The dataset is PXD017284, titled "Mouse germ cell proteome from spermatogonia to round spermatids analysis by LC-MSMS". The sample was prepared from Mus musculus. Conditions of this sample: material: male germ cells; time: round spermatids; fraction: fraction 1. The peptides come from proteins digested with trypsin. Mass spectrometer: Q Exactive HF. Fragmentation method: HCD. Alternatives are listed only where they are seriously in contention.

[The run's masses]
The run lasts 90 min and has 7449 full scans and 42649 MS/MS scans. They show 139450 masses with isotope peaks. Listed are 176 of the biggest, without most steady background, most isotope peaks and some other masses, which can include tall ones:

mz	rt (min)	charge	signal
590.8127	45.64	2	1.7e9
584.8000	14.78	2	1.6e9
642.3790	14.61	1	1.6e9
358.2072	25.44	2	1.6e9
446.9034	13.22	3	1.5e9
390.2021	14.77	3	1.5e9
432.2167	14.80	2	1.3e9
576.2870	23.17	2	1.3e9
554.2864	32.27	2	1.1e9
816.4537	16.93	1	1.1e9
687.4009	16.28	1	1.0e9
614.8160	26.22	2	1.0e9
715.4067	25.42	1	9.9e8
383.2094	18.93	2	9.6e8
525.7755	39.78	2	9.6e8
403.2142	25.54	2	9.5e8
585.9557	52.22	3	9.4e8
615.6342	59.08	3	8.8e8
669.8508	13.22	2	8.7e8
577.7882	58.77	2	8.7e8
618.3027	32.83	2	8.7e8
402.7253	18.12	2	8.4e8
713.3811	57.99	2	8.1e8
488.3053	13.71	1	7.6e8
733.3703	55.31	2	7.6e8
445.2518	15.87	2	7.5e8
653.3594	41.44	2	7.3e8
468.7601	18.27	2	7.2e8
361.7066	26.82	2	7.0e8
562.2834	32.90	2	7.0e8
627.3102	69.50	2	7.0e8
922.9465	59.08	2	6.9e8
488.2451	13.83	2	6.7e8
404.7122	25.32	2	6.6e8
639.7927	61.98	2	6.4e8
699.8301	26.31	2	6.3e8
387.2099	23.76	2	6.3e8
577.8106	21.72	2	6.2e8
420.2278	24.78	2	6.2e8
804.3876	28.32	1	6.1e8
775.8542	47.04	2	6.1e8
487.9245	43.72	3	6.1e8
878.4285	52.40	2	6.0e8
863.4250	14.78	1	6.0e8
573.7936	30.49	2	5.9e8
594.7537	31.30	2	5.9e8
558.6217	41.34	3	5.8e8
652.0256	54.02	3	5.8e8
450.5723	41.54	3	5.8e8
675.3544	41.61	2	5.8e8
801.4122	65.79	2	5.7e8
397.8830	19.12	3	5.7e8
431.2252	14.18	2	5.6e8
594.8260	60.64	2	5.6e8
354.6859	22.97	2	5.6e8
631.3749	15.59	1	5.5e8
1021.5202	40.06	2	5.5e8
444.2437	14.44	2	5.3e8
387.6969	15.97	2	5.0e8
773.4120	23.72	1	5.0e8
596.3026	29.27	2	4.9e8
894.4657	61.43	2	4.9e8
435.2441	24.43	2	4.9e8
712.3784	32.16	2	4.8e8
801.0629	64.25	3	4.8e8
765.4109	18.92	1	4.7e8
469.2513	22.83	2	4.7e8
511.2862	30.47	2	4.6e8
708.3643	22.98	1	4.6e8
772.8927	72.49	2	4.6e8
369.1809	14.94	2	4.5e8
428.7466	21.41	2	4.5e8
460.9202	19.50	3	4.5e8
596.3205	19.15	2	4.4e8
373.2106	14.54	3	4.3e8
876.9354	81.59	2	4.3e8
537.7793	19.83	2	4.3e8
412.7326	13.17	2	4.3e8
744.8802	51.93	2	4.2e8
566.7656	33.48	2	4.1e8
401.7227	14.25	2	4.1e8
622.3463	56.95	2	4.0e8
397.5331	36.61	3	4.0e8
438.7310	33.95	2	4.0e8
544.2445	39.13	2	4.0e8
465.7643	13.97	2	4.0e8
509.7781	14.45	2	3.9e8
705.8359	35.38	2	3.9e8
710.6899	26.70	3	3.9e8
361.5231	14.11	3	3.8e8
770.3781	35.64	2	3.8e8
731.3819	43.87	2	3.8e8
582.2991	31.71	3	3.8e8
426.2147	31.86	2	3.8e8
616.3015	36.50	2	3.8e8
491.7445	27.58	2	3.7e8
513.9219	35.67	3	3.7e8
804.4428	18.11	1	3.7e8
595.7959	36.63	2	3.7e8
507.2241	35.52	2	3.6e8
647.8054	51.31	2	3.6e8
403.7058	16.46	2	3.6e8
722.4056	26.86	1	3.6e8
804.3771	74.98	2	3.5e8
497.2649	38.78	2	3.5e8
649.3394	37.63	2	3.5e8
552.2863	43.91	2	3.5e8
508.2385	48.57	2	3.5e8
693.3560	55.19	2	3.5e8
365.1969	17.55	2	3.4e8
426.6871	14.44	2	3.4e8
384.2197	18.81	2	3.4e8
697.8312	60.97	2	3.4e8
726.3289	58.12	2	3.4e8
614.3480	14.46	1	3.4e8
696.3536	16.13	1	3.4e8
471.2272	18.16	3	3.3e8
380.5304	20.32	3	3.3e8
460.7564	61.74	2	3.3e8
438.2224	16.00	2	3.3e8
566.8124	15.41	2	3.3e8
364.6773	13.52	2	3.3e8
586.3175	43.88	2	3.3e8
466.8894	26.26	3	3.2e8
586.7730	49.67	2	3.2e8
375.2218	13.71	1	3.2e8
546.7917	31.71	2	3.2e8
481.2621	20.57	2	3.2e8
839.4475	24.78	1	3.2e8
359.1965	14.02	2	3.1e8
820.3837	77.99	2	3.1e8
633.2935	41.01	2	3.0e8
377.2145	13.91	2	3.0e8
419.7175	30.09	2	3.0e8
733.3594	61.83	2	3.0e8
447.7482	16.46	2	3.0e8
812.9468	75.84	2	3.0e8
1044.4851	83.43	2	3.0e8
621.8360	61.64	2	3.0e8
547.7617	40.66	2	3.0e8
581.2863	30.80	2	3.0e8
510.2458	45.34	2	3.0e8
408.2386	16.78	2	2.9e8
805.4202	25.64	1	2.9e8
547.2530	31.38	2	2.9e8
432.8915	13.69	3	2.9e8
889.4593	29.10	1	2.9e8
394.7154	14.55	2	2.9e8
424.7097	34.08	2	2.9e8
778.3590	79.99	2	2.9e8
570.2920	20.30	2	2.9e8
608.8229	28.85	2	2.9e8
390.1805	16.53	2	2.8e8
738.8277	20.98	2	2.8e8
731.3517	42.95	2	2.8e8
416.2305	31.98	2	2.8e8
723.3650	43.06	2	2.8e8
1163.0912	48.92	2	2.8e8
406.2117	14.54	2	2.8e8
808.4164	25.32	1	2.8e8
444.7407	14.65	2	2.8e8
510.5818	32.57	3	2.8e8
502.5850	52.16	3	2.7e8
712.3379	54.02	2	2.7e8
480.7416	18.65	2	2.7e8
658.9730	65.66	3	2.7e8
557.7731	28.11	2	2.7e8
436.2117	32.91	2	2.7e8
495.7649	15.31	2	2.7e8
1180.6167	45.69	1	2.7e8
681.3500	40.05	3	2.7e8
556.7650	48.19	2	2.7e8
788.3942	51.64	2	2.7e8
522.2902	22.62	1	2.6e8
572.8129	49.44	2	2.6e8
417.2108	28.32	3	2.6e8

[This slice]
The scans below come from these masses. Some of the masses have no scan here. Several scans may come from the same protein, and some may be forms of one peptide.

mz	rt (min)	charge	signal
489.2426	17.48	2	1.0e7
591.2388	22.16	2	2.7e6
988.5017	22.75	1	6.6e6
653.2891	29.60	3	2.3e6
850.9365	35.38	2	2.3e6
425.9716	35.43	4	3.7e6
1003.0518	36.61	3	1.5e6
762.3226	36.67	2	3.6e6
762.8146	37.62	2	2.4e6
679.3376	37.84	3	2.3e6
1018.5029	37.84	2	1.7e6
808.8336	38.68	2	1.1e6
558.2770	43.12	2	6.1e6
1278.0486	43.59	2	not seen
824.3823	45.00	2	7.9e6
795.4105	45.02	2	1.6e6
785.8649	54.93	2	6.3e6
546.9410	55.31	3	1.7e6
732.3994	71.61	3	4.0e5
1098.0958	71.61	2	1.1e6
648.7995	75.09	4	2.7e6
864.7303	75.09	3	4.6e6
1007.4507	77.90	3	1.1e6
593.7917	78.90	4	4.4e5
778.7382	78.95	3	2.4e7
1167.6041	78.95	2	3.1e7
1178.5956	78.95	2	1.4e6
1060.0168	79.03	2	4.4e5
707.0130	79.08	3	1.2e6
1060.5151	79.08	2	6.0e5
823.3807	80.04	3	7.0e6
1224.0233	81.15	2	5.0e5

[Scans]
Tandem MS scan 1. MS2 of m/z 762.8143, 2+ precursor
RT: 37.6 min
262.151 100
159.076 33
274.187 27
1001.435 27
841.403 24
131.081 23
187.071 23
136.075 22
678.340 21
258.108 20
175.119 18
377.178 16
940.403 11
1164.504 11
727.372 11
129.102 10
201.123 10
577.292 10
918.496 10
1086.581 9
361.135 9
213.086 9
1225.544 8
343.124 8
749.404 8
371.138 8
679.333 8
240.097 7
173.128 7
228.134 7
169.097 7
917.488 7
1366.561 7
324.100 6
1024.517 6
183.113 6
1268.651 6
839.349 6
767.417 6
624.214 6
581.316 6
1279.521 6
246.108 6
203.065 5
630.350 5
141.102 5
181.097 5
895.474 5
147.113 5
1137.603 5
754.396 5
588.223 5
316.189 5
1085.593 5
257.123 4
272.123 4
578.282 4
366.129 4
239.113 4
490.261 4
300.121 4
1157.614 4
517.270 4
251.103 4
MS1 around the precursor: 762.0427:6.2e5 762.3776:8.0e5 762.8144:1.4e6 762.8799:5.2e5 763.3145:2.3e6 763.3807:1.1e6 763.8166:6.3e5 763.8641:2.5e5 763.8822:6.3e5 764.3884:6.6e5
Ions assigned: y1 +R 175.119, y2 +S 262.151, y3 +N(+0.98) 377.178, y4 +L 490.261, y5 +S 577.292, y6 +T 678.340, y7 +Y 841.403, y8 +C(+57.02) 1001.435, y9 +Y 1164.504, y10 +D 1279.521, y11 +S 1366.561, b2 +SA 159.076, b3 +S 246.108, b4 +D 361.135, b4-H2O 343.124, a2 131.081, int SL-CO 173.128, int SL-H2O 183.113, int SL 201.123, int SD 203.065, int YC(+57.02) 324.100, int SDY 366.129, imm. Y 136.075
ID: SASDYC(+57.02)YTSLN(+0.98)SR
ID confidence: secure, 99%

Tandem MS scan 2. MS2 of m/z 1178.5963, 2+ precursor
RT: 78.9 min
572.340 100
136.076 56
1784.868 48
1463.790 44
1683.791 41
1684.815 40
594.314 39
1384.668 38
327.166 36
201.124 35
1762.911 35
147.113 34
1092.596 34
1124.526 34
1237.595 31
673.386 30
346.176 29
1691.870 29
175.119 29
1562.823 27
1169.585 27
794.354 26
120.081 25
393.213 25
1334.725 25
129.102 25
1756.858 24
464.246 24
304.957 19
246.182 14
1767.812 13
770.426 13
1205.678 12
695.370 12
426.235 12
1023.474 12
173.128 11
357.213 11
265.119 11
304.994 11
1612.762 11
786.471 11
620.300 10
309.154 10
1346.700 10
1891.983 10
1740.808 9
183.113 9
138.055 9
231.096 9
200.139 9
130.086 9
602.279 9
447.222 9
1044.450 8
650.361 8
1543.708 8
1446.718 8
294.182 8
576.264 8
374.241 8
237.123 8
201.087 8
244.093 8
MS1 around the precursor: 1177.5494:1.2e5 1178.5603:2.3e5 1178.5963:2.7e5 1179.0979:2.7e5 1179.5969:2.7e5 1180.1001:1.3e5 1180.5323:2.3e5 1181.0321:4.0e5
Ions assigned: -
ID: no reliable match

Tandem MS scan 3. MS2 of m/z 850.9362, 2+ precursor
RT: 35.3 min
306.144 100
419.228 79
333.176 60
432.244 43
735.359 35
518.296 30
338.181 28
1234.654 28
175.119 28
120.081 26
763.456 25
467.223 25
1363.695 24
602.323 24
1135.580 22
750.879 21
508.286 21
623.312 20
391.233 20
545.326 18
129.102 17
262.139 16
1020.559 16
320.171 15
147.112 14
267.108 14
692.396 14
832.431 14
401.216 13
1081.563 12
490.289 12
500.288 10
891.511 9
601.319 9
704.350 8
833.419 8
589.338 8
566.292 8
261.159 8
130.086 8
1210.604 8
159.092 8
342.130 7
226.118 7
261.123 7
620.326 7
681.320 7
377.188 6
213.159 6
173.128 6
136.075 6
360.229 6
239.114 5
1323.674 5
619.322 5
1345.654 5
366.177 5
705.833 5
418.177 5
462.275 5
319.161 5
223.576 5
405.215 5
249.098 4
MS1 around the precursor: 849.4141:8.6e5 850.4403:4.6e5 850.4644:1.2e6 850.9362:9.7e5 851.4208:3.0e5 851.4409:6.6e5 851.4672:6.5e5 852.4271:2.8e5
Ions assigned: y1 +R 175.119, y6 763.456, y7 +Q 891.511, y8 +E 1020.559, y9 +D 1135.580, y10 +V 1234.654, y11 +E 1363.695, y12^2 +H 750.879, b3 +SLH 338.181, b4 +E 467.223, b5 +V 566.292, b6 +D 681.320, b3-H2O 320.171, a2 173.128, int HEV 366.177
ID: SLHEVDEQPQHLLR
ID confidence: secure, 99%

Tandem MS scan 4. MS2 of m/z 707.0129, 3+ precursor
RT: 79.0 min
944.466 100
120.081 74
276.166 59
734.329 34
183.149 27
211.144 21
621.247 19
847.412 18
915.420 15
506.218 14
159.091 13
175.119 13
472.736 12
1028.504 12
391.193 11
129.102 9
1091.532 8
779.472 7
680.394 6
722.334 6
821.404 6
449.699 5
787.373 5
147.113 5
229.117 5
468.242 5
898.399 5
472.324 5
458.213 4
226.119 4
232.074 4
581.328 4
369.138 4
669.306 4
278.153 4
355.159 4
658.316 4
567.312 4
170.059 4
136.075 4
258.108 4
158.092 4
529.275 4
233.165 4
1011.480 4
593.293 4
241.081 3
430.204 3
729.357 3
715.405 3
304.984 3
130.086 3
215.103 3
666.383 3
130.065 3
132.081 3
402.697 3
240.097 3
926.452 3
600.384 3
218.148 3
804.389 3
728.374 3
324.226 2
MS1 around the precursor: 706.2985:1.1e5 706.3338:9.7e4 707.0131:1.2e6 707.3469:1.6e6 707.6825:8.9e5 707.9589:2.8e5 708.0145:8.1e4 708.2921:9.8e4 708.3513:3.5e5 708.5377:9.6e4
Ions assigned: y1 +R 175.119, y2 +T 276.166, y3 +D 391.193, y4 +D 506.218, y5 +D 621.247, y6 +I 734.329, y7 +L 847.412, y8 +P 944.466, y8^2 472.736, y9 +F 1091.532, b3 +WDK 430.204, b4 +V 529.275, b5 +E 658.316, b7 +EQ 915.420, b7^2 458.213, b8 +L 1028.504, y1-NH3 158.092, y8-H2O 926.452, b7-NH3 898.399, b7-NH3^2 449.699, b8-NH3 1011.480, int PL-CO 183.149, int PL 211.144, int VE 229.117, int EQ-H2O 240.097, int EQ 258.108, int PLI 324.226, int PLIDDD 669.306, imm. F 120.081, imm. W 159.091
ID: WDKVEEQLFPLIDDDTR
ID confidence: secure, 99%

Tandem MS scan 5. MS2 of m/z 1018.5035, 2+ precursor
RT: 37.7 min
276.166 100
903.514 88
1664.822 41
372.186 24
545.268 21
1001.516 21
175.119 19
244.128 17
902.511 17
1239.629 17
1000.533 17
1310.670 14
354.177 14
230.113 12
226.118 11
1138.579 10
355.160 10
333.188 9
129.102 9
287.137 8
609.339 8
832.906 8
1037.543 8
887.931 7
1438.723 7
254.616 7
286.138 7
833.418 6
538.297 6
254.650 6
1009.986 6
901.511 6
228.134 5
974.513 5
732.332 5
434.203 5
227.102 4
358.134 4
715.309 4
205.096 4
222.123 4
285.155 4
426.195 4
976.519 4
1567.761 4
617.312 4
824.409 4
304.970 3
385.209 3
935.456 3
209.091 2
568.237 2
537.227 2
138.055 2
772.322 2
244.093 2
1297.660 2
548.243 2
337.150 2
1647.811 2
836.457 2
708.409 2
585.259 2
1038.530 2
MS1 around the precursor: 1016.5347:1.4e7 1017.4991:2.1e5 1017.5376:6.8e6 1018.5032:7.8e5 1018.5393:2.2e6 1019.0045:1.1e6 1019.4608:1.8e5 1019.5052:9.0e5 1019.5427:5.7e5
Ions assigned: y1 +R 175.119, y4 +SLY 538.297, y5 +A 609.339, y6 +V 708.409, y7 +Q 836.457, y9 +SN 1037.543, y10 +T 1138.579, y11 +T 1239.629, y12 +A 1310.670, y13 +Q 1438.723, y14 +E 1567.761, y15 +P 1664.822, y15^2 832.906, b2 +DK 244.128, b3 +Q 372.186, y15-NH3 1647.811, y15-NH3^2 824.409, y16-H2O^2 887.931, b2-H2O 226.118, b2-NH3 227.102, b3-H2O 354.177, b3-NH3 355.160, p-NH3^2 1009.986, int PEQA 426.195
ID: DKQPEQATTSNQVASLYR
ID confidence: secure, 99%

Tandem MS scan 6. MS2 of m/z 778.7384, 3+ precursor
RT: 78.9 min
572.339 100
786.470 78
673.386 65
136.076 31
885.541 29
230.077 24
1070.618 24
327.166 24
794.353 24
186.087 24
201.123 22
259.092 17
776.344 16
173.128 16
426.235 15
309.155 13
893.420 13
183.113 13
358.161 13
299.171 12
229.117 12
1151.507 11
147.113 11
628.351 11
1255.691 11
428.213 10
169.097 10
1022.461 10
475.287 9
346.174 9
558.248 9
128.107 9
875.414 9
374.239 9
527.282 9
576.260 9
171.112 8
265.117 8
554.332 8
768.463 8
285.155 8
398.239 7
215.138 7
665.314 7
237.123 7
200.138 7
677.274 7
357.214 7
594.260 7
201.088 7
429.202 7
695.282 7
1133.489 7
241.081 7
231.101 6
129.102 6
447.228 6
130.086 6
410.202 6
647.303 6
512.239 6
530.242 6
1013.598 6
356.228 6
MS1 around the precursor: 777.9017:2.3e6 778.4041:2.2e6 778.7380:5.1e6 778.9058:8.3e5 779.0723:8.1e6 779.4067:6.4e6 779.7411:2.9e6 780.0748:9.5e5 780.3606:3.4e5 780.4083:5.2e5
Ions assigned: y1 +K 147.113, y3 +QV 374.239, y4 +T 475.287, y5 +P 572.339, y6 +T 673.386, y7 +L 786.470, y8 +V 885.541, y9 +Q 1013.598, y10 +G 1070.618, b2 +VT 201.123, b6 665.314, b7 +E 794.353, b8 +V 893.420, b9 +E 1022.461, b10 +E 1151.507, y1-H2O 129.102, y1-NH3 130.086, y3-H2O 356.228, y3-NH3 357.214, y5-H2O 554.332, y7-H2O 768.463, b2-H2O 183.113, b3-H2O 346.174, b5-H2O 576.260, b6-H2O 647.303, b7-H2O 776.344, b8-H2O 875.414, b10-H2O 1133.489, a2 173.128, int LG 171.112, int GQ 186.087, int EA 201.088, int LT 215.138, int EV 229.117, int TY-CO 237.123, int EE-H2O 241.081, int EE 259.092, int TY 265.117, int GQV 285.155, int LGQ 299.171, int PTQ-H2O 309.155, int PTQ 327.166, int EVE 358.161, int LGQV 398.239, int PTQV 426.235, int ELGQ 428.213, imm. Y 136.076
ID: VTYTEAEVEELGQVLTPTQVK
ID confidence: secure, 99%

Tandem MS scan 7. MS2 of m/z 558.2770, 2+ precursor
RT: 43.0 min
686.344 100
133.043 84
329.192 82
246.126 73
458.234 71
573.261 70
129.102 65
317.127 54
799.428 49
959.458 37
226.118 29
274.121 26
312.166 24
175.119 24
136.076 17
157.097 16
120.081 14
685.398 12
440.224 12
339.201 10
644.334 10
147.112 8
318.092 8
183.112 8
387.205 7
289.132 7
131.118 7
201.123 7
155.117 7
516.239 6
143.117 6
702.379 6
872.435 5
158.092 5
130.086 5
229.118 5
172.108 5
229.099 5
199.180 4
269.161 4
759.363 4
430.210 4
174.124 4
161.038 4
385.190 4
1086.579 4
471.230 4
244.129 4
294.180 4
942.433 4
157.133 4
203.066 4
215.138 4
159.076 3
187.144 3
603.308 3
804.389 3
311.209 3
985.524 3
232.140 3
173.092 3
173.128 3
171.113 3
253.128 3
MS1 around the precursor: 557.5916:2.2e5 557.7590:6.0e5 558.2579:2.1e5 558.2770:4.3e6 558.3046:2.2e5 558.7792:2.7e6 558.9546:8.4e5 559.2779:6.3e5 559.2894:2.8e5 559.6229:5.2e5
Ions assigned: y1 +R 175.119, y2 +G 232.140, y3 +P 329.192, y4 +E 458.234, y5 +D 573.261, y6 +L 686.344, y7 +L 799.428, y8 +C(+57.02) 959.458, b2 +GV 157.097, b3 +C(+57.02) 317.127, b4 +L 430.210, y1-NH3 158.092, y3-NH3 312.166, y4-H2O 440.224, y8-NH3 942.433, y8-H2O^2 471.230, a2 129.102, a3 289.132, int LD-CO 201.123, int LD 229.118, int C(+57.02)LL 387.205, imm. C(cam) 133.043
ID: GVC(+57.02)LLDEPGR
ID confidence: secure, 99%
Apparently also in the isolation window: LC(+57.02)AATATILDKPEDR (3+), giving b2 274.121, y4 516.239, y5 644.334, y6 759.363, y8 985.524, y9 1086.579

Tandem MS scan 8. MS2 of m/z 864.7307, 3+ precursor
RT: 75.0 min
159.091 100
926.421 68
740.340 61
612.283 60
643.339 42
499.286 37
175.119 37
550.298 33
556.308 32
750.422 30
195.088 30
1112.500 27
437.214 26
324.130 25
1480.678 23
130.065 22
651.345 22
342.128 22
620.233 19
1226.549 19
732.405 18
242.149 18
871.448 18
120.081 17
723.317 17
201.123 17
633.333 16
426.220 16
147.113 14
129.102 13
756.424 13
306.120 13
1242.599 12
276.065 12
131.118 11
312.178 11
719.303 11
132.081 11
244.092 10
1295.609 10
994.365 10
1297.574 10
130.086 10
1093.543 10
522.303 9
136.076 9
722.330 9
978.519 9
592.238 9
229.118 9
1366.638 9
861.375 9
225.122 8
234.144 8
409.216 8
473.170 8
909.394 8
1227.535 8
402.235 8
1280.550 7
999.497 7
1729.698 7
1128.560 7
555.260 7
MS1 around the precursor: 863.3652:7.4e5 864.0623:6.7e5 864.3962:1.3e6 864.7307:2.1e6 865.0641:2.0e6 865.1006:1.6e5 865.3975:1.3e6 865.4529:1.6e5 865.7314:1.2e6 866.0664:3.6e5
Ions assigned: y1 +R 175.119, y2 +H 312.178, y3 +N 426.220, y4 +E 555.260, y5 +G 612.283, y6 +Q 740.340, y7 +W 926.421, y8 +W 1112.500, y9 +N 1226.549, y10 +A 1297.574, y14 1729.698, b2 +HG 195.088, b3 +E 324.130, b4 +L 437.214, b5 +I 550.298, b6 +T 651.345, b7 +V 750.422, b9 +LD 978.519, b10 +D 1093.543, b12 +SD 1295.609, b13 +A 1366.638, b14 +N 1480.678, y6-H2O 722.330, y6-NH3 723.317, y7-NH3 909.394, y10-NH3 1280.550, b3-H2O 306.120, b6-H2O 633.333, b7-H2O 732.405, a4 409.216, a5 522.303, int TV 201.123, int LD 229.118, int EN 244.092, imm. W 159.091
ID: HGELITVLDDSDANWWQGENHR
ID confidence: secure, 99%

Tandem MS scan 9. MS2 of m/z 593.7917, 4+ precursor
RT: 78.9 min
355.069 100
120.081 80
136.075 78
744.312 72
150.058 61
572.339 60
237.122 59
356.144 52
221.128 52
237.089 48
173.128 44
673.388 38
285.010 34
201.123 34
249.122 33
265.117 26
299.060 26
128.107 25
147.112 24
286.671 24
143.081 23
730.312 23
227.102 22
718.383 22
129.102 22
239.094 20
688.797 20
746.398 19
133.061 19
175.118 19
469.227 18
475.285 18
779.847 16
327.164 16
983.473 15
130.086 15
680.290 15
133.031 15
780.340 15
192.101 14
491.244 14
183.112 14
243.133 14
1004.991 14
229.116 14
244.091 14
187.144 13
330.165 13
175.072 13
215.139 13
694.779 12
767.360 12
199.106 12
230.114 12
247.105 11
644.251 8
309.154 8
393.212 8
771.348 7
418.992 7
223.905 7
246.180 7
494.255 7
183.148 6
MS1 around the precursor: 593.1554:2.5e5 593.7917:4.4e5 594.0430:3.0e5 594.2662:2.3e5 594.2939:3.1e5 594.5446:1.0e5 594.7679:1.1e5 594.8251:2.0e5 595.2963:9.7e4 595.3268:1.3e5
Ions assigned: y1 +K 147.112, y2 +V 246.180, y4 +TQ 475.285, y5 +P 572.339, y5^2 286.671, y6 +T 673.388, y18^2 1004.991, b2 +VT 201.123, y1-H2O 129.102, y1-NH3 130.086, b2-H2O 183.112, a2 173.128, int PTQ-H2O 309.154, int PTQ 327.164, imm. Y 136.075
ID: VTYTEAEVEELGQVLTPTQVK + a calcium ion in place of two protons (+37.947 Da) (site open)
ID confidence: uncertain, 40%

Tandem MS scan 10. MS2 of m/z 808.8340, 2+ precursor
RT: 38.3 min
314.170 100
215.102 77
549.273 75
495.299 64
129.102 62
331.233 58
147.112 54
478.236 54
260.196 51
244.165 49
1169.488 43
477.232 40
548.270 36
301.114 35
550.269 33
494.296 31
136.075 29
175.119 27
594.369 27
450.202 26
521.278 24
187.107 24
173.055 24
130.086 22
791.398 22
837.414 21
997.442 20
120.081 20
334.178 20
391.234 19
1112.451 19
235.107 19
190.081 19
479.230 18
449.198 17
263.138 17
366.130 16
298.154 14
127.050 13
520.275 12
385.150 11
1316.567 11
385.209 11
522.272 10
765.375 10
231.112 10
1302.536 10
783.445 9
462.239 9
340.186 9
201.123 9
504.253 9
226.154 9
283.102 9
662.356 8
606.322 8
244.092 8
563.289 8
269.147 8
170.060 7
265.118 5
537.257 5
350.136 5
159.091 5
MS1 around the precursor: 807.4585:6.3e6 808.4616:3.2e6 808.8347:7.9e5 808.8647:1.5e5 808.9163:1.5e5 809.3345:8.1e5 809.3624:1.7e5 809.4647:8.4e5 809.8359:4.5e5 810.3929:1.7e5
Ions assigned: y1 +K 147.112, y2 +P 244.165, y3 +F 391.234, y5 +SQ 606.322, y8 +GSS 837.414, y9 +C(+57.02) 997.442, y10 +N(+0.98) 1112.451, y11 +G 1169.488, y12 +F 1316.567, b2 +GD 173.055, b3 +Q 301.114, y1-H2O 129.102, y1-NH3 130.086, y2-H2O 226.154, b3-H2O 283.102, imm. F 120.081
ID: GDQFGN(+0.98)C(+57.02)GSSSQFPK
ID confidence: secure, 99%

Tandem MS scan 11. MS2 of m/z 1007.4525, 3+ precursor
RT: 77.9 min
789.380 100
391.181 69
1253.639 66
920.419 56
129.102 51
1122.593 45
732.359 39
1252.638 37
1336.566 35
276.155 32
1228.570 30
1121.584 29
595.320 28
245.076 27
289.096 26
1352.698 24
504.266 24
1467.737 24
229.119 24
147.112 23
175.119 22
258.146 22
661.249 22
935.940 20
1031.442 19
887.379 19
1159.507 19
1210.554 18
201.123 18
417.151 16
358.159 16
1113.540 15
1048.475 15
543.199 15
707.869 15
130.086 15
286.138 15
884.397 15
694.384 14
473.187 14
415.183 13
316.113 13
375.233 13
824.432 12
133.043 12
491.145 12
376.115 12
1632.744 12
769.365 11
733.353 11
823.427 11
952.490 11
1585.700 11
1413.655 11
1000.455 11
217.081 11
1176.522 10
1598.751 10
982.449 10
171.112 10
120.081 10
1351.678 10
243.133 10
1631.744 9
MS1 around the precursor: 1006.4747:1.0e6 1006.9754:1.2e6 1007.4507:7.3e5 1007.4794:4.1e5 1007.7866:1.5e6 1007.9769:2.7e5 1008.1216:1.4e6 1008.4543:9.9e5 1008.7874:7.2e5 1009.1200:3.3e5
Ions assigned: y1 +K 147.112, y2 +E 276.155, y3 +D 391.181, y4 +I 504.266, y6 +PM 732.359, y7 +G 789.380, y8 +M 920.419, y9 +Q 1048.475, y11 +C(+57.02)Q 1336.566, b2 +ES 217.081, b8 887.379, b9 +L 1000.455, b10 +L 1113.540, b11 +D 1228.570, y1-H2O 129.102, y1-NH3 130.086, y2-H2O 258.146, y9-NH3 1031.442, y10-NH3 1159.507, b9-H2O 982.449, b11-H2O 1210.554, int DL-CO 201.123, int DL 229.119, int LE 243.133, int ED 245.076, int C(+57.02)Q 289.096, int DLE 358.159, int C(+57.02)QQ 417.151, int DLED 473.187, int PDSQD 543.199, imm. C(cam) 133.043
ID: ESKPDSQDLLDLEDVC(+57.02)QQMGPMIDEK
ID confidence: secure, 99%
Apparently also in the isolation window: VADEMDVMLGQEVGYSIR (2+), giving b2 171.112, y1 175.119, b3 286.138, y3 375.233, b4 415.183, y5 595.320, b6 661.249, y6 694.384, y7 823.427, y11 1252.638

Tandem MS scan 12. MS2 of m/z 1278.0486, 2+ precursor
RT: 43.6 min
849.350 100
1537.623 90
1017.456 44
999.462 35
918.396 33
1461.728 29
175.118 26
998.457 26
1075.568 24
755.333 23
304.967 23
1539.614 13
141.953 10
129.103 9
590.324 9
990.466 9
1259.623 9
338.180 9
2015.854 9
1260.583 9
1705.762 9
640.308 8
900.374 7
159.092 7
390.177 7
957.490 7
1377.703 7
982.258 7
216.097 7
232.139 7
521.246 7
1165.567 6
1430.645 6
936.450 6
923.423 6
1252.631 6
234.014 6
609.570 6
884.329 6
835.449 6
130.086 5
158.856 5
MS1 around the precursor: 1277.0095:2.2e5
Ions assigned: y1 +R 175.118, y2 +G 232.139, y8 849.350, y14 1537.623, y16^2 +YV 900.374, y18 +TD 2015.854, b2 +SQ 216.097, b6 640.308, b7 +D 755.333, b8 +Y 918.396, b9 +V 1017.456, b15 1705.762, b5-H2O 521.246, b9-H2O 999.462, int FNQ 390.177
ID: SQVSHTDYVPSFNQDPSSC(+57.02)GEGR at M+1
ID confidence: probable, 90%

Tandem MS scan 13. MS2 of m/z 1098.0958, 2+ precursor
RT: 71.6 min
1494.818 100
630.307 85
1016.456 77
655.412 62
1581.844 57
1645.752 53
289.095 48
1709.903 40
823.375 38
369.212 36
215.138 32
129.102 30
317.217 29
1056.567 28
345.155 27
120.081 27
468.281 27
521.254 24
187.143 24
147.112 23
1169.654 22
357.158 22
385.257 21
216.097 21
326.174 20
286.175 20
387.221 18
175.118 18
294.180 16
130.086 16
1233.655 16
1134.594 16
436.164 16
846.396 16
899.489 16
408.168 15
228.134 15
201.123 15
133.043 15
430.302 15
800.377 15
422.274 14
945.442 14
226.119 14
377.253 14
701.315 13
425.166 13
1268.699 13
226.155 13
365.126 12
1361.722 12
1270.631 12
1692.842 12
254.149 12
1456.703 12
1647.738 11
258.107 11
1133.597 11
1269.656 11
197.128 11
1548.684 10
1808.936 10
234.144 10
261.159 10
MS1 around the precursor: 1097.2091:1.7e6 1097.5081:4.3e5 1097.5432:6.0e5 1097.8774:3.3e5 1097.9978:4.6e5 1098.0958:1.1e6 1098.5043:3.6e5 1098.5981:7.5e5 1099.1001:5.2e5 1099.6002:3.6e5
Ions assigned: y1 +R 175.118, y3 +PI 385.257, y9 1056.567, y10 +I 1169.654, y13 +PEV 1494.818, y14 +S 1581.844, y15 +Q 1709.903, b2 +TL 215.138, b3 +A 286.175, b4 +T 387.221, b2-H2O 197.128, b4-H2O 369.212, b5-H2O 468.281, a2 187.143
ID: TLATVQSPEVITLQEAEPIR
ID confidence: secure, 99%

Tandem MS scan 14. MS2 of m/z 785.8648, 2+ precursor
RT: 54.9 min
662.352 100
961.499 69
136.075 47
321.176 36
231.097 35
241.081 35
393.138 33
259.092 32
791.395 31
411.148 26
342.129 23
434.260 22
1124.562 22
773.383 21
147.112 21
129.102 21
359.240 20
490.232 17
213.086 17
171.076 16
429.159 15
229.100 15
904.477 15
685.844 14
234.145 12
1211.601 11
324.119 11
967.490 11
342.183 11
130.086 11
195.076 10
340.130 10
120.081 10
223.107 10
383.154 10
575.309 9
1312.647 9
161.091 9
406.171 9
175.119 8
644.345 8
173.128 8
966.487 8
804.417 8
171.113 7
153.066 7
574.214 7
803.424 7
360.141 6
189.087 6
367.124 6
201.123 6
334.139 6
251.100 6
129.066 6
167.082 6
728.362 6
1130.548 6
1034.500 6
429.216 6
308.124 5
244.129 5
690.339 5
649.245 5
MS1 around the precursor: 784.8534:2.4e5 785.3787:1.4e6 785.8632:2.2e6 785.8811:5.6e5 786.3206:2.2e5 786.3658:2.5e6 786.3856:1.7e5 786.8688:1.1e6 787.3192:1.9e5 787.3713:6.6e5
Ions assigned: y1 +K 147.112, y2 +S 234.145, y3 +S 321.176, y4 +L 434.260, y6 +PM 662.352, y7 +E 791.395, y8 +I 904.477, y9 +G 961.499, y10 +Y 1124.562, y11 +S 1211.601, y12 +T 1312.647, b2 +EE 259.092, b3 +T 360.141, y1-H2O 129.102, y1-NH3 130.086, y6-H2O 644.345, y7-H2O 773.383, b2-H2O 241.081, b3-H2O 342.129, b4-H2O 429.159, b6-H2O 649.245, a2 231.097, int TS-CO 161.091, int TS-H2O 171.076, int GI 171.113, int LS-CO 173.128, int TS 189.087, int LS 201.123, int SY-CO 223.107, int PM 229.100, int SY 251.100, int SYG 308.124, int PML 342.183, int PMLS 429.216, imm. Y 136.075
ID: EETSYGIEPMLSSK
ID confidence: secure, 99%

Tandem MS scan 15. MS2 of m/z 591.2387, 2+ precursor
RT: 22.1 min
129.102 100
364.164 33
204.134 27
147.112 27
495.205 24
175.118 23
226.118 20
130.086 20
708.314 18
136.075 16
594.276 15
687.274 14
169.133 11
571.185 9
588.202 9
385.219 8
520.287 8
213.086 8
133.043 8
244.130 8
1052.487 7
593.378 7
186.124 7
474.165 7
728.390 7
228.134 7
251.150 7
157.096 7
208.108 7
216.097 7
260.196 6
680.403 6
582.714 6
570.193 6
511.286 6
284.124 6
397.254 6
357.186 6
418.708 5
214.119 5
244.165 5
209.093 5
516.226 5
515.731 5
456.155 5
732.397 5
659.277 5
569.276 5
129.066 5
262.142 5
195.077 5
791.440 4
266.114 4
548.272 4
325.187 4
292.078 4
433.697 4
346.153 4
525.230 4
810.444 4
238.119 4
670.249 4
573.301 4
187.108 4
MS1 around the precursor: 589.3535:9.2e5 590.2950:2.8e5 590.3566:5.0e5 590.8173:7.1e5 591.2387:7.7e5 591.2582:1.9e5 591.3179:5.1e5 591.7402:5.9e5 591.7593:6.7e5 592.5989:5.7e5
Ions assigned: y1 +K 147.112, y2 +G 204.134, y3 +C(+57.02) 364.164, y4 +M 495.205, y5 +V 594.276, y6 +N 708.314, y7^2 +K 418.708, b4 474.165, b5 +N 588.202, b6 +V 687.274, y1-H2O 129.102, y1-NH3 130.086, y2-H2O 186.124, y2-NH3 187.108, y3-H2O 346.153, b4-H2O 456.155, b5-H2O 570.193, b5-NH3 571.185, b6-NH3 670.249, a6 659.277, imm. C(cam) 133.043
ID: C(+39.99)SDKNVMC(+57.02)GK
ID confidence: favoured, 70%

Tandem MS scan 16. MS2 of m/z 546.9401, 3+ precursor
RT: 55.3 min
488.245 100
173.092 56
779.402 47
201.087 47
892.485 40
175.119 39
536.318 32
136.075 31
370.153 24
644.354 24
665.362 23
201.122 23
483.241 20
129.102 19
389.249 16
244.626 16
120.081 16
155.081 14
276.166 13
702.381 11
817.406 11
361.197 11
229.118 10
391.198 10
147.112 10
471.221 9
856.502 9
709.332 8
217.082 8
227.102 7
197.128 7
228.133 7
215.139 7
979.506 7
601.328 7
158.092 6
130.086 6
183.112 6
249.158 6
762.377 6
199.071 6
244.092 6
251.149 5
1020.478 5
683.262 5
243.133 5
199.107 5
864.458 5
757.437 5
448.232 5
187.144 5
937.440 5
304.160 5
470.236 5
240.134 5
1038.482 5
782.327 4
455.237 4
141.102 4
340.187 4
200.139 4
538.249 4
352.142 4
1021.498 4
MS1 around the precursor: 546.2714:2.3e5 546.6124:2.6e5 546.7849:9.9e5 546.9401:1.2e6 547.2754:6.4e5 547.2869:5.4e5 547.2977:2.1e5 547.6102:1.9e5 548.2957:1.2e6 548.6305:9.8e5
Ions assigned: y1 +R 175.119, y2 +E 304.160, y4 +PS 488.245, y4^2 244.626, y5 +L 601.328, y6 +T 702.381, y7 +D 817.406, b3 +MTH 370.153, b4 +L 483.241, b6 +PE 709.332, b8 +LD 937.440, b9 +T 1038.482, y1-NH3 158.092, y4-H2O 470.236, y4-NH3 471.221, b3-H2O 352.142, b9-H2O 1020.478, int LPE 340.187
ID: MTHLPELDTLPSER
ID confidence: secure, 99%

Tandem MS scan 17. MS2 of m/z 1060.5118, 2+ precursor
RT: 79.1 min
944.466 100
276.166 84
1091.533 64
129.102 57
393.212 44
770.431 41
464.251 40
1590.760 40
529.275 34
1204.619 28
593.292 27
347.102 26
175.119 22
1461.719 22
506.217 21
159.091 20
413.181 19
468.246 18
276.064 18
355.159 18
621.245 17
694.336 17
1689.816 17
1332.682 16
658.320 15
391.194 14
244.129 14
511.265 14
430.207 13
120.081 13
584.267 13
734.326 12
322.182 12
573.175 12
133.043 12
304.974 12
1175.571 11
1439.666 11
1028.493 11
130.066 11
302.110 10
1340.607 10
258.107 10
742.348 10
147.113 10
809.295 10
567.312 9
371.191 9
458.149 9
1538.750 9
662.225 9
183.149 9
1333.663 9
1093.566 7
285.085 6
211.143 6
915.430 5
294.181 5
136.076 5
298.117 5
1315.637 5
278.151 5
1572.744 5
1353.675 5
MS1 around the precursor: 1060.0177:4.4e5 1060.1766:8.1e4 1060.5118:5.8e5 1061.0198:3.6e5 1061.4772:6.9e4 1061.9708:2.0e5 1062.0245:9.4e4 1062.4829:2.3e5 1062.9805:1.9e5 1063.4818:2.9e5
Ions assigned: y1 +R 175.119, y2 +T 276.166, y3 +D 391.194, y4 +D 506.217, y5 +D 621.245, y6 +I 734.326, y8 +PL 944.466, y9 +F 1091.533, y10 +L 1204.619, y11 +Q 1332.682, y12 +E 1461.719, y13 +E 1590.760, y14 +V 1689.816, b2 +WD 302.110, b3 +K 430.207, b4 +V 529.275, b5 +E 658.320, b8 +EQL 1028.493, b9 +F 1175.571, y11-NH3 1315.637, y13-H2O 1572.744, b3-NH3 413.181, b4-H2O 511.265, int PL-CO 183.149, int PL 211.143, int DK 244.129, int EQ 258.107, int EQL 371.191, imm. F 120.081, imm. W 159.091
ID: WDKVEEQLFPLIDDDTR at M+1
ID confidence: probable, 90%

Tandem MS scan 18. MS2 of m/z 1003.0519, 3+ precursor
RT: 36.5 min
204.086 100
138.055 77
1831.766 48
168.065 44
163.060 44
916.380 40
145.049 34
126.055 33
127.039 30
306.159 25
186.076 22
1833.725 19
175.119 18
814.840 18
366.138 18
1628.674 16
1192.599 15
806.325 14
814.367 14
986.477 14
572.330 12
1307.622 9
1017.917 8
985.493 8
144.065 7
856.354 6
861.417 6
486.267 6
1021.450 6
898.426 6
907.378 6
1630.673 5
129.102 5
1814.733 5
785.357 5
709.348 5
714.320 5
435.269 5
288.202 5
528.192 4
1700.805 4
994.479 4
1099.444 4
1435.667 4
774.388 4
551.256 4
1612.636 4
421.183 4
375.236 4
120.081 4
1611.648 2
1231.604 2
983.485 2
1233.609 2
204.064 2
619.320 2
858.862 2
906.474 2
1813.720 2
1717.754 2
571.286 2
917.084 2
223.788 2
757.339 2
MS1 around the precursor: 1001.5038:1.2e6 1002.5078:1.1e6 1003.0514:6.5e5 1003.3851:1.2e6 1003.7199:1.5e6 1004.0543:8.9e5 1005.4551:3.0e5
Ions assigned: y1 +R 175.119, y2 +L 288.202, y3 +F 435.269, y4 +H 572.330, y6 +SD 774.388, y7 +S 861.417, y8 +C(+57.02) 1021.450, HexNAc fragment oxonium 138.055, HexNAc fragment oxonium 144.065, HexNAc-2H2O oxonium 168.065, HexNAc-H2O oxonium 186.076, HexNAc oxonium 204.086, HexHexNAc oxonium 366.138, Hex2HexNAc oxonium 528.192, Y0^2 814.840, Y1^2 916.380, Y2^2 1017.917, Y0 1628.674, Y1 1831.766, imm. F 120.081
ID: DSGFSN(+1378.48)C(+57.02)SSDHFLR
ID confidence: probable, 90%

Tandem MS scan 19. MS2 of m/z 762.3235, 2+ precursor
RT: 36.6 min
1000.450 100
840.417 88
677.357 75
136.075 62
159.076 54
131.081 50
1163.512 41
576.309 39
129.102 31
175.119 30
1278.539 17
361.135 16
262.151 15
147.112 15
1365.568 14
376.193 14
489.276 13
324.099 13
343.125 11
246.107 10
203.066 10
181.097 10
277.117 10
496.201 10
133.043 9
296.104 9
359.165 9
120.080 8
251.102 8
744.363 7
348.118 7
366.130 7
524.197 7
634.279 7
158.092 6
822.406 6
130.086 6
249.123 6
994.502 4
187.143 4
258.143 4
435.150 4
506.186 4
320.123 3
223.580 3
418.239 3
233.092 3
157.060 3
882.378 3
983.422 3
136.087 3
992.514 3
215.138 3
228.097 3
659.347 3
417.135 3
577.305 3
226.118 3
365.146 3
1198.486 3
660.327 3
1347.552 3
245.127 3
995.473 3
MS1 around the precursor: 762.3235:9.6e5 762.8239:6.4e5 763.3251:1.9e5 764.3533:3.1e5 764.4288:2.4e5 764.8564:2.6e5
Relative to scan 1, this peptide measures about 0.98 Da lighter. Recurring here: that scan's b2, b3, b4, y1 and y2. Moved by the same mass: scan 1's y3 to 376.193, y4 to 489.276, y5 to 576.309, y6 to 677.357, y7 to 840.417.
Ions assigned: y1 +R 175.119, y2 +S 262.151, y3 +N 376.193, y4 +L 489.276, y5 +S 576.309, y6 +T 677.357, y7 +Y 840.417, y8 +C(+57.02) 1000.450, y9 +Y 1163.512, y10 +D 1278.539, y11 +S 1365.568, b2 +SA 159.076, b3 +S 246.107, b4 +D 361.135, b5 +Y 524.197, y1-NH3 158.092, y3-NH3 359.165, y6-H2O 659.347, y6-NH3 660.327, y7-H2O 822.406, y8-NH3 983.422, y11-H2O 1347.552, b3-H2O 228.097, b4-H2O 343.125, b5-H2O 506.186, a2 131.081, a5 496.201, int SD 203.066, int YC(+57.02)-CO 296.104, int YC(+57.02) 324.099, int SDY-H2O 348.118, int SDY 366.130, imm. C(cam) 133.043, imm. Y 136.075
ID: SASDYC(+57.02)YTSLNSR
ID confidence: secure, 99%

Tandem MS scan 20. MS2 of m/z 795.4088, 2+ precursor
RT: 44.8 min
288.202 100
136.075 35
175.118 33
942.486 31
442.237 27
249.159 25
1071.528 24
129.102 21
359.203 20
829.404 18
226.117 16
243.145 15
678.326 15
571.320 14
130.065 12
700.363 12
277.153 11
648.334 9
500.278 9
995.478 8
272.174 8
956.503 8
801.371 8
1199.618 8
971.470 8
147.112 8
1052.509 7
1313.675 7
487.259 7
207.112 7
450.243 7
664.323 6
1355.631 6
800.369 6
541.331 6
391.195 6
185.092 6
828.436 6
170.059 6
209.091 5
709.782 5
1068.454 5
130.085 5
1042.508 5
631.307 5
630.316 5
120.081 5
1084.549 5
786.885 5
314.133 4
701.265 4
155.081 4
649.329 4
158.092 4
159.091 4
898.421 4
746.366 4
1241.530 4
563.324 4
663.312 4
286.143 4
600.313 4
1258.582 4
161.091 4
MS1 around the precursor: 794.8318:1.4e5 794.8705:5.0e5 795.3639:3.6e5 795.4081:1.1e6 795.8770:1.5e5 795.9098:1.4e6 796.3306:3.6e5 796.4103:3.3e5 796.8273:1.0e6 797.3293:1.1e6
Ions assigned: y1 +R 175.118, y2 +I 288.202, y4 +PD 500.278, y5 +A 571.320, y6 +E 700.363, y7 +E 829.404, y8 +L 942.486, y9 +E 1071.528, y10 +K 1199.618, y10^2 600.313, y11 +N 1313.675, b2 +YL 277.153, b3 +N 391.195, b5 +KE 648.334, y1-NH3 158.092, b5-H2O 630.316, b5-NH3 631.307, a2 249.159, p-NH3^2 786.885, int NK 243.145, imm. Y 136.075
ID: YLNKELEEAPDIR
ID confidence: secure, 99%

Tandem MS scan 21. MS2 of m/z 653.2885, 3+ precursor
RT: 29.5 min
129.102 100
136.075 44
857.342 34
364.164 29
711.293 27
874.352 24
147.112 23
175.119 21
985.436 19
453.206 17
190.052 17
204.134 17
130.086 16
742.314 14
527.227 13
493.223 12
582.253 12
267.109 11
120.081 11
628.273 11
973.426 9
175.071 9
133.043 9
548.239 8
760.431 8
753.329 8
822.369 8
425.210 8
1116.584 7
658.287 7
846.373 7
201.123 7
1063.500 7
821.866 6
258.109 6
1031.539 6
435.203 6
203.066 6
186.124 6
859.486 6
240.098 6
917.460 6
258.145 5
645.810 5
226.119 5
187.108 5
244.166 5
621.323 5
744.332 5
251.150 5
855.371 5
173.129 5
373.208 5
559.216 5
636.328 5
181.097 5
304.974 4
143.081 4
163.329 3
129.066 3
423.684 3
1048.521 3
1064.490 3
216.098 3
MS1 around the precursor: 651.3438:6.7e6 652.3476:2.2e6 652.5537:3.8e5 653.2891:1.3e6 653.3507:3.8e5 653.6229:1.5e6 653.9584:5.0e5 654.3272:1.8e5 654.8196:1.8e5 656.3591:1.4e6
Ions assigned: y1 +K 147.112, y2 +G 204.134, y3 +C(+57.02) 364.164, y4 +Y 527.227, y5 +T 628.273, y6 +N 742.314, y7 +D 857.342, y8 +K 985.436, y8^2 493.223, y12^2 753.329, y13^2 +H 821.866, y13^3 548.239, b2 +DS 203.066, b4 +LH 453.206, b5 +E 582.253, b6 +E 711.293, b7 +Y 874.352, b8 +V 973.426, y1-H2O 129.102, y1-NH3 130.086, y2-H2O 186.124, y2-NH3 187.108, y12-H2O^2 744.332, b4-H2O 435.203, a2 175.071, a4 425.210, int SL-CO 173.129, int SL 201.123, int NT 216.098, int LH 251.150, int HE 267.109, int HEEY 559.216, imm. C(cam) 133.043, imm. Y 136.075, y13^2+i 822.369
ID: DSLHEEYVKDNTYC(+57.02)GK
ID confidence: secure, 99%

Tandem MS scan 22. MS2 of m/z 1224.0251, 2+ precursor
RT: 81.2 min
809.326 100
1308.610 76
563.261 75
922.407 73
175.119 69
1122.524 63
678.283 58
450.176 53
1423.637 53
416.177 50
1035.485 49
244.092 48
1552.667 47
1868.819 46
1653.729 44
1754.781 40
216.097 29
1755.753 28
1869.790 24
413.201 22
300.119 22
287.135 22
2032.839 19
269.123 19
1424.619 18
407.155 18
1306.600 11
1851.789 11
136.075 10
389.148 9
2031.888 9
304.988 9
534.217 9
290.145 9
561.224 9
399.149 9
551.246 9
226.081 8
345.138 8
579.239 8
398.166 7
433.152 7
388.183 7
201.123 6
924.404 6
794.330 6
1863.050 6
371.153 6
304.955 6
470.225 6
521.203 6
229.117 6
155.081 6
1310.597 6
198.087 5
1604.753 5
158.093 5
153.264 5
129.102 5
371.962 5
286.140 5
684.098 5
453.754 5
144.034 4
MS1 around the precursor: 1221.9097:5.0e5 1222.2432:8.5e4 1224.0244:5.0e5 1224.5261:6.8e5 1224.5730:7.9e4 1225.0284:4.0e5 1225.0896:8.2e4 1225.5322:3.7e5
Ions assigned: y1 +R 175.119, y2 +D 290.145, y3 +C(+57.02) 450.176, y4 +I 563.261, y5 +D 678.283, y6 +M 809.326, y7 +I 922.407, y8 +L 1035.485, y9 +S 1122.524, y10 +W 1308.610, y11 +D 1423.637, y12 +E 1552.667, y13 +T 1653.729, y14 +T 1754.781, y15 +N 1868.819, y16 +Y 2031.888, b3 +ATN 287.135, b4 +E 416.177, b5 +Y 579.239, b7 +NT 794.330, y1-NH3 158.093, y3-NH3 433.152, y15-NH3 1851.789, b2-H2O 155.081, b3-H2O 269.123, b4-H2O 398.166, b4-NH3 399.149, b5-H2O 561.224, a4 388.183, a5 551.246, int TN-H2O 198.087, int SL 201.123, int TN 216.097, int NE-H2O 226.081, int DI 229.117, int NE 244.092, int TNE 345.138, int DWS 389.148, int NEY 407.155, imm. Y 136.075
ID: ATNEYNTTEDWSLIMDIC(+57.02)DR
ID confidence: secure, 99%

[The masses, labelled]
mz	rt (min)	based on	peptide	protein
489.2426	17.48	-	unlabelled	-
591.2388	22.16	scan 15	C(+39.99)SDKNVMC(+57.02)GK (uncertain)	Adam1b, if the peptide is right
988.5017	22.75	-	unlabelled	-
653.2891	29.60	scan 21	DSLHEEYVKDNTYC(+57.02)GK	Adam1b
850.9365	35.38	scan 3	SLHEVDEQPQHLLR	Pbp2
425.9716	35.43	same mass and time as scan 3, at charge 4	SLHEVDEQPQHLLR	Pbp2
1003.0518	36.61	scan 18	DSGFSN(+1378.48)C(+57.02)SSDHFLR	Adam1b (or a close relative)
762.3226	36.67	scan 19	SASDYC(+57.02)YTSLNSR	Adam1b
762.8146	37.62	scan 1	SASDYC(+57.02)YTSLN(+0.98)SR	Adam1b
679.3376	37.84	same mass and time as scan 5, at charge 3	DKQPEQATTSNQVASLYR	Lig1
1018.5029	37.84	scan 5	DKQPEQATTSNQVASLYR	Lig1
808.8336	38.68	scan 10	GDQFGN(+0.98)C(+57.02)GSSSQFPK	Adam1b
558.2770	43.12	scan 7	GVC(+57.02)LLDEPGR	Adam1b
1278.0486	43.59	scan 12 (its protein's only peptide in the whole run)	SQVSHTDYVPSFNQDPSSC(+57.02)GEGR at M+1	Tssc4 (rests on one peptide)
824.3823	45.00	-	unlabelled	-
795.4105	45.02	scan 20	YLNKELEEAPDIR	Ctdp1
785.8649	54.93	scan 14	EETSYGIEPMLSSK	Adam1b (or a close relative)
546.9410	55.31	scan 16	MTHLPELDTLPSER	Sec24b
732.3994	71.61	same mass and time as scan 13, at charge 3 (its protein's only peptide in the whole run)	TLATVQSPEVITLQEAEPIR	Rec8 (rests on one peptide)
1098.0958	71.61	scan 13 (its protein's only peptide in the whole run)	TLATVQSPEVITLQEAEPIR	Rec8 (rests on one peptide)
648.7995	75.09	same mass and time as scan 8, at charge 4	HGELITVLDDSDANWWQGENHR	Stam2
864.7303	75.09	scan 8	HGELITVLDDSDANWWQGENHR	Stam2
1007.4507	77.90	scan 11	ESKPDSQDLLDLEDVC(+57.02)QQMGPMIDEK	Stam2
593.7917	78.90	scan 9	VTYTEAEVEELGQVLTPTQVK with a calcium ion in place of two protons (+37.947 Da) (unlocalised) (only a guess)	Pbp2, if the peptide is right
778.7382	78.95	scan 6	VTYTEAEVEELGQVLTPTQVK	Pbp2
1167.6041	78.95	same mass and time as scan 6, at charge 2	VTYTEAEVEELGQVLTPTQVK	Pbp2
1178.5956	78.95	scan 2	unlabelled	-
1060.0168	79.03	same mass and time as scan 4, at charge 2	WDKVEEQLFPLIDDDTR	Ctdp1
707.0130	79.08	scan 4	WDKVEEQLFPLIDDDTR	Ctdp1
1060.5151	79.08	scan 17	WDKVEEQLFPLIDDDTR at M+1	Ctdp1
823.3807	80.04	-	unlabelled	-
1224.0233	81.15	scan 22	ATNEYNTTEDWSLIMDIC(+57.02)DR	Stam2

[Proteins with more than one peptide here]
- Scans 1, 7, 10, 14, 18, 19 and 21: 6 peptides of Disintegrin and metalloproteinase domain-containing protein 1b (Adam1b, Q8R534). These scans cover residues 139-152, 370-383, 390-399, 522-549 and 601-616 of its 806 residues. 2 of the peptides could also come from a close relative. Scan 15 may belong here too.
- Scans 3 and 6: 2 peptides of Phosphatidylethanolamine-binding protein 2 (Pbp2, Q8VIN1). These scans cover residues 13-47 of its 187 residues. Scan 9 may belong here too.
- Scans 4, 17 and 20: 2 peptides of RNA polymerase II subunit A C-terminal domain phosphatase (Ctdp1, Q7TSG2). These scans cover residues 601-613 and 708-724 of its 960 residues.
- Scans 8, 11 and 22: 3 peptides of Signal transducing adapter molecule 2 (Stam2, O88811). These scans cover residues 16-35, 225-246 and 311-336 of its 523 residues.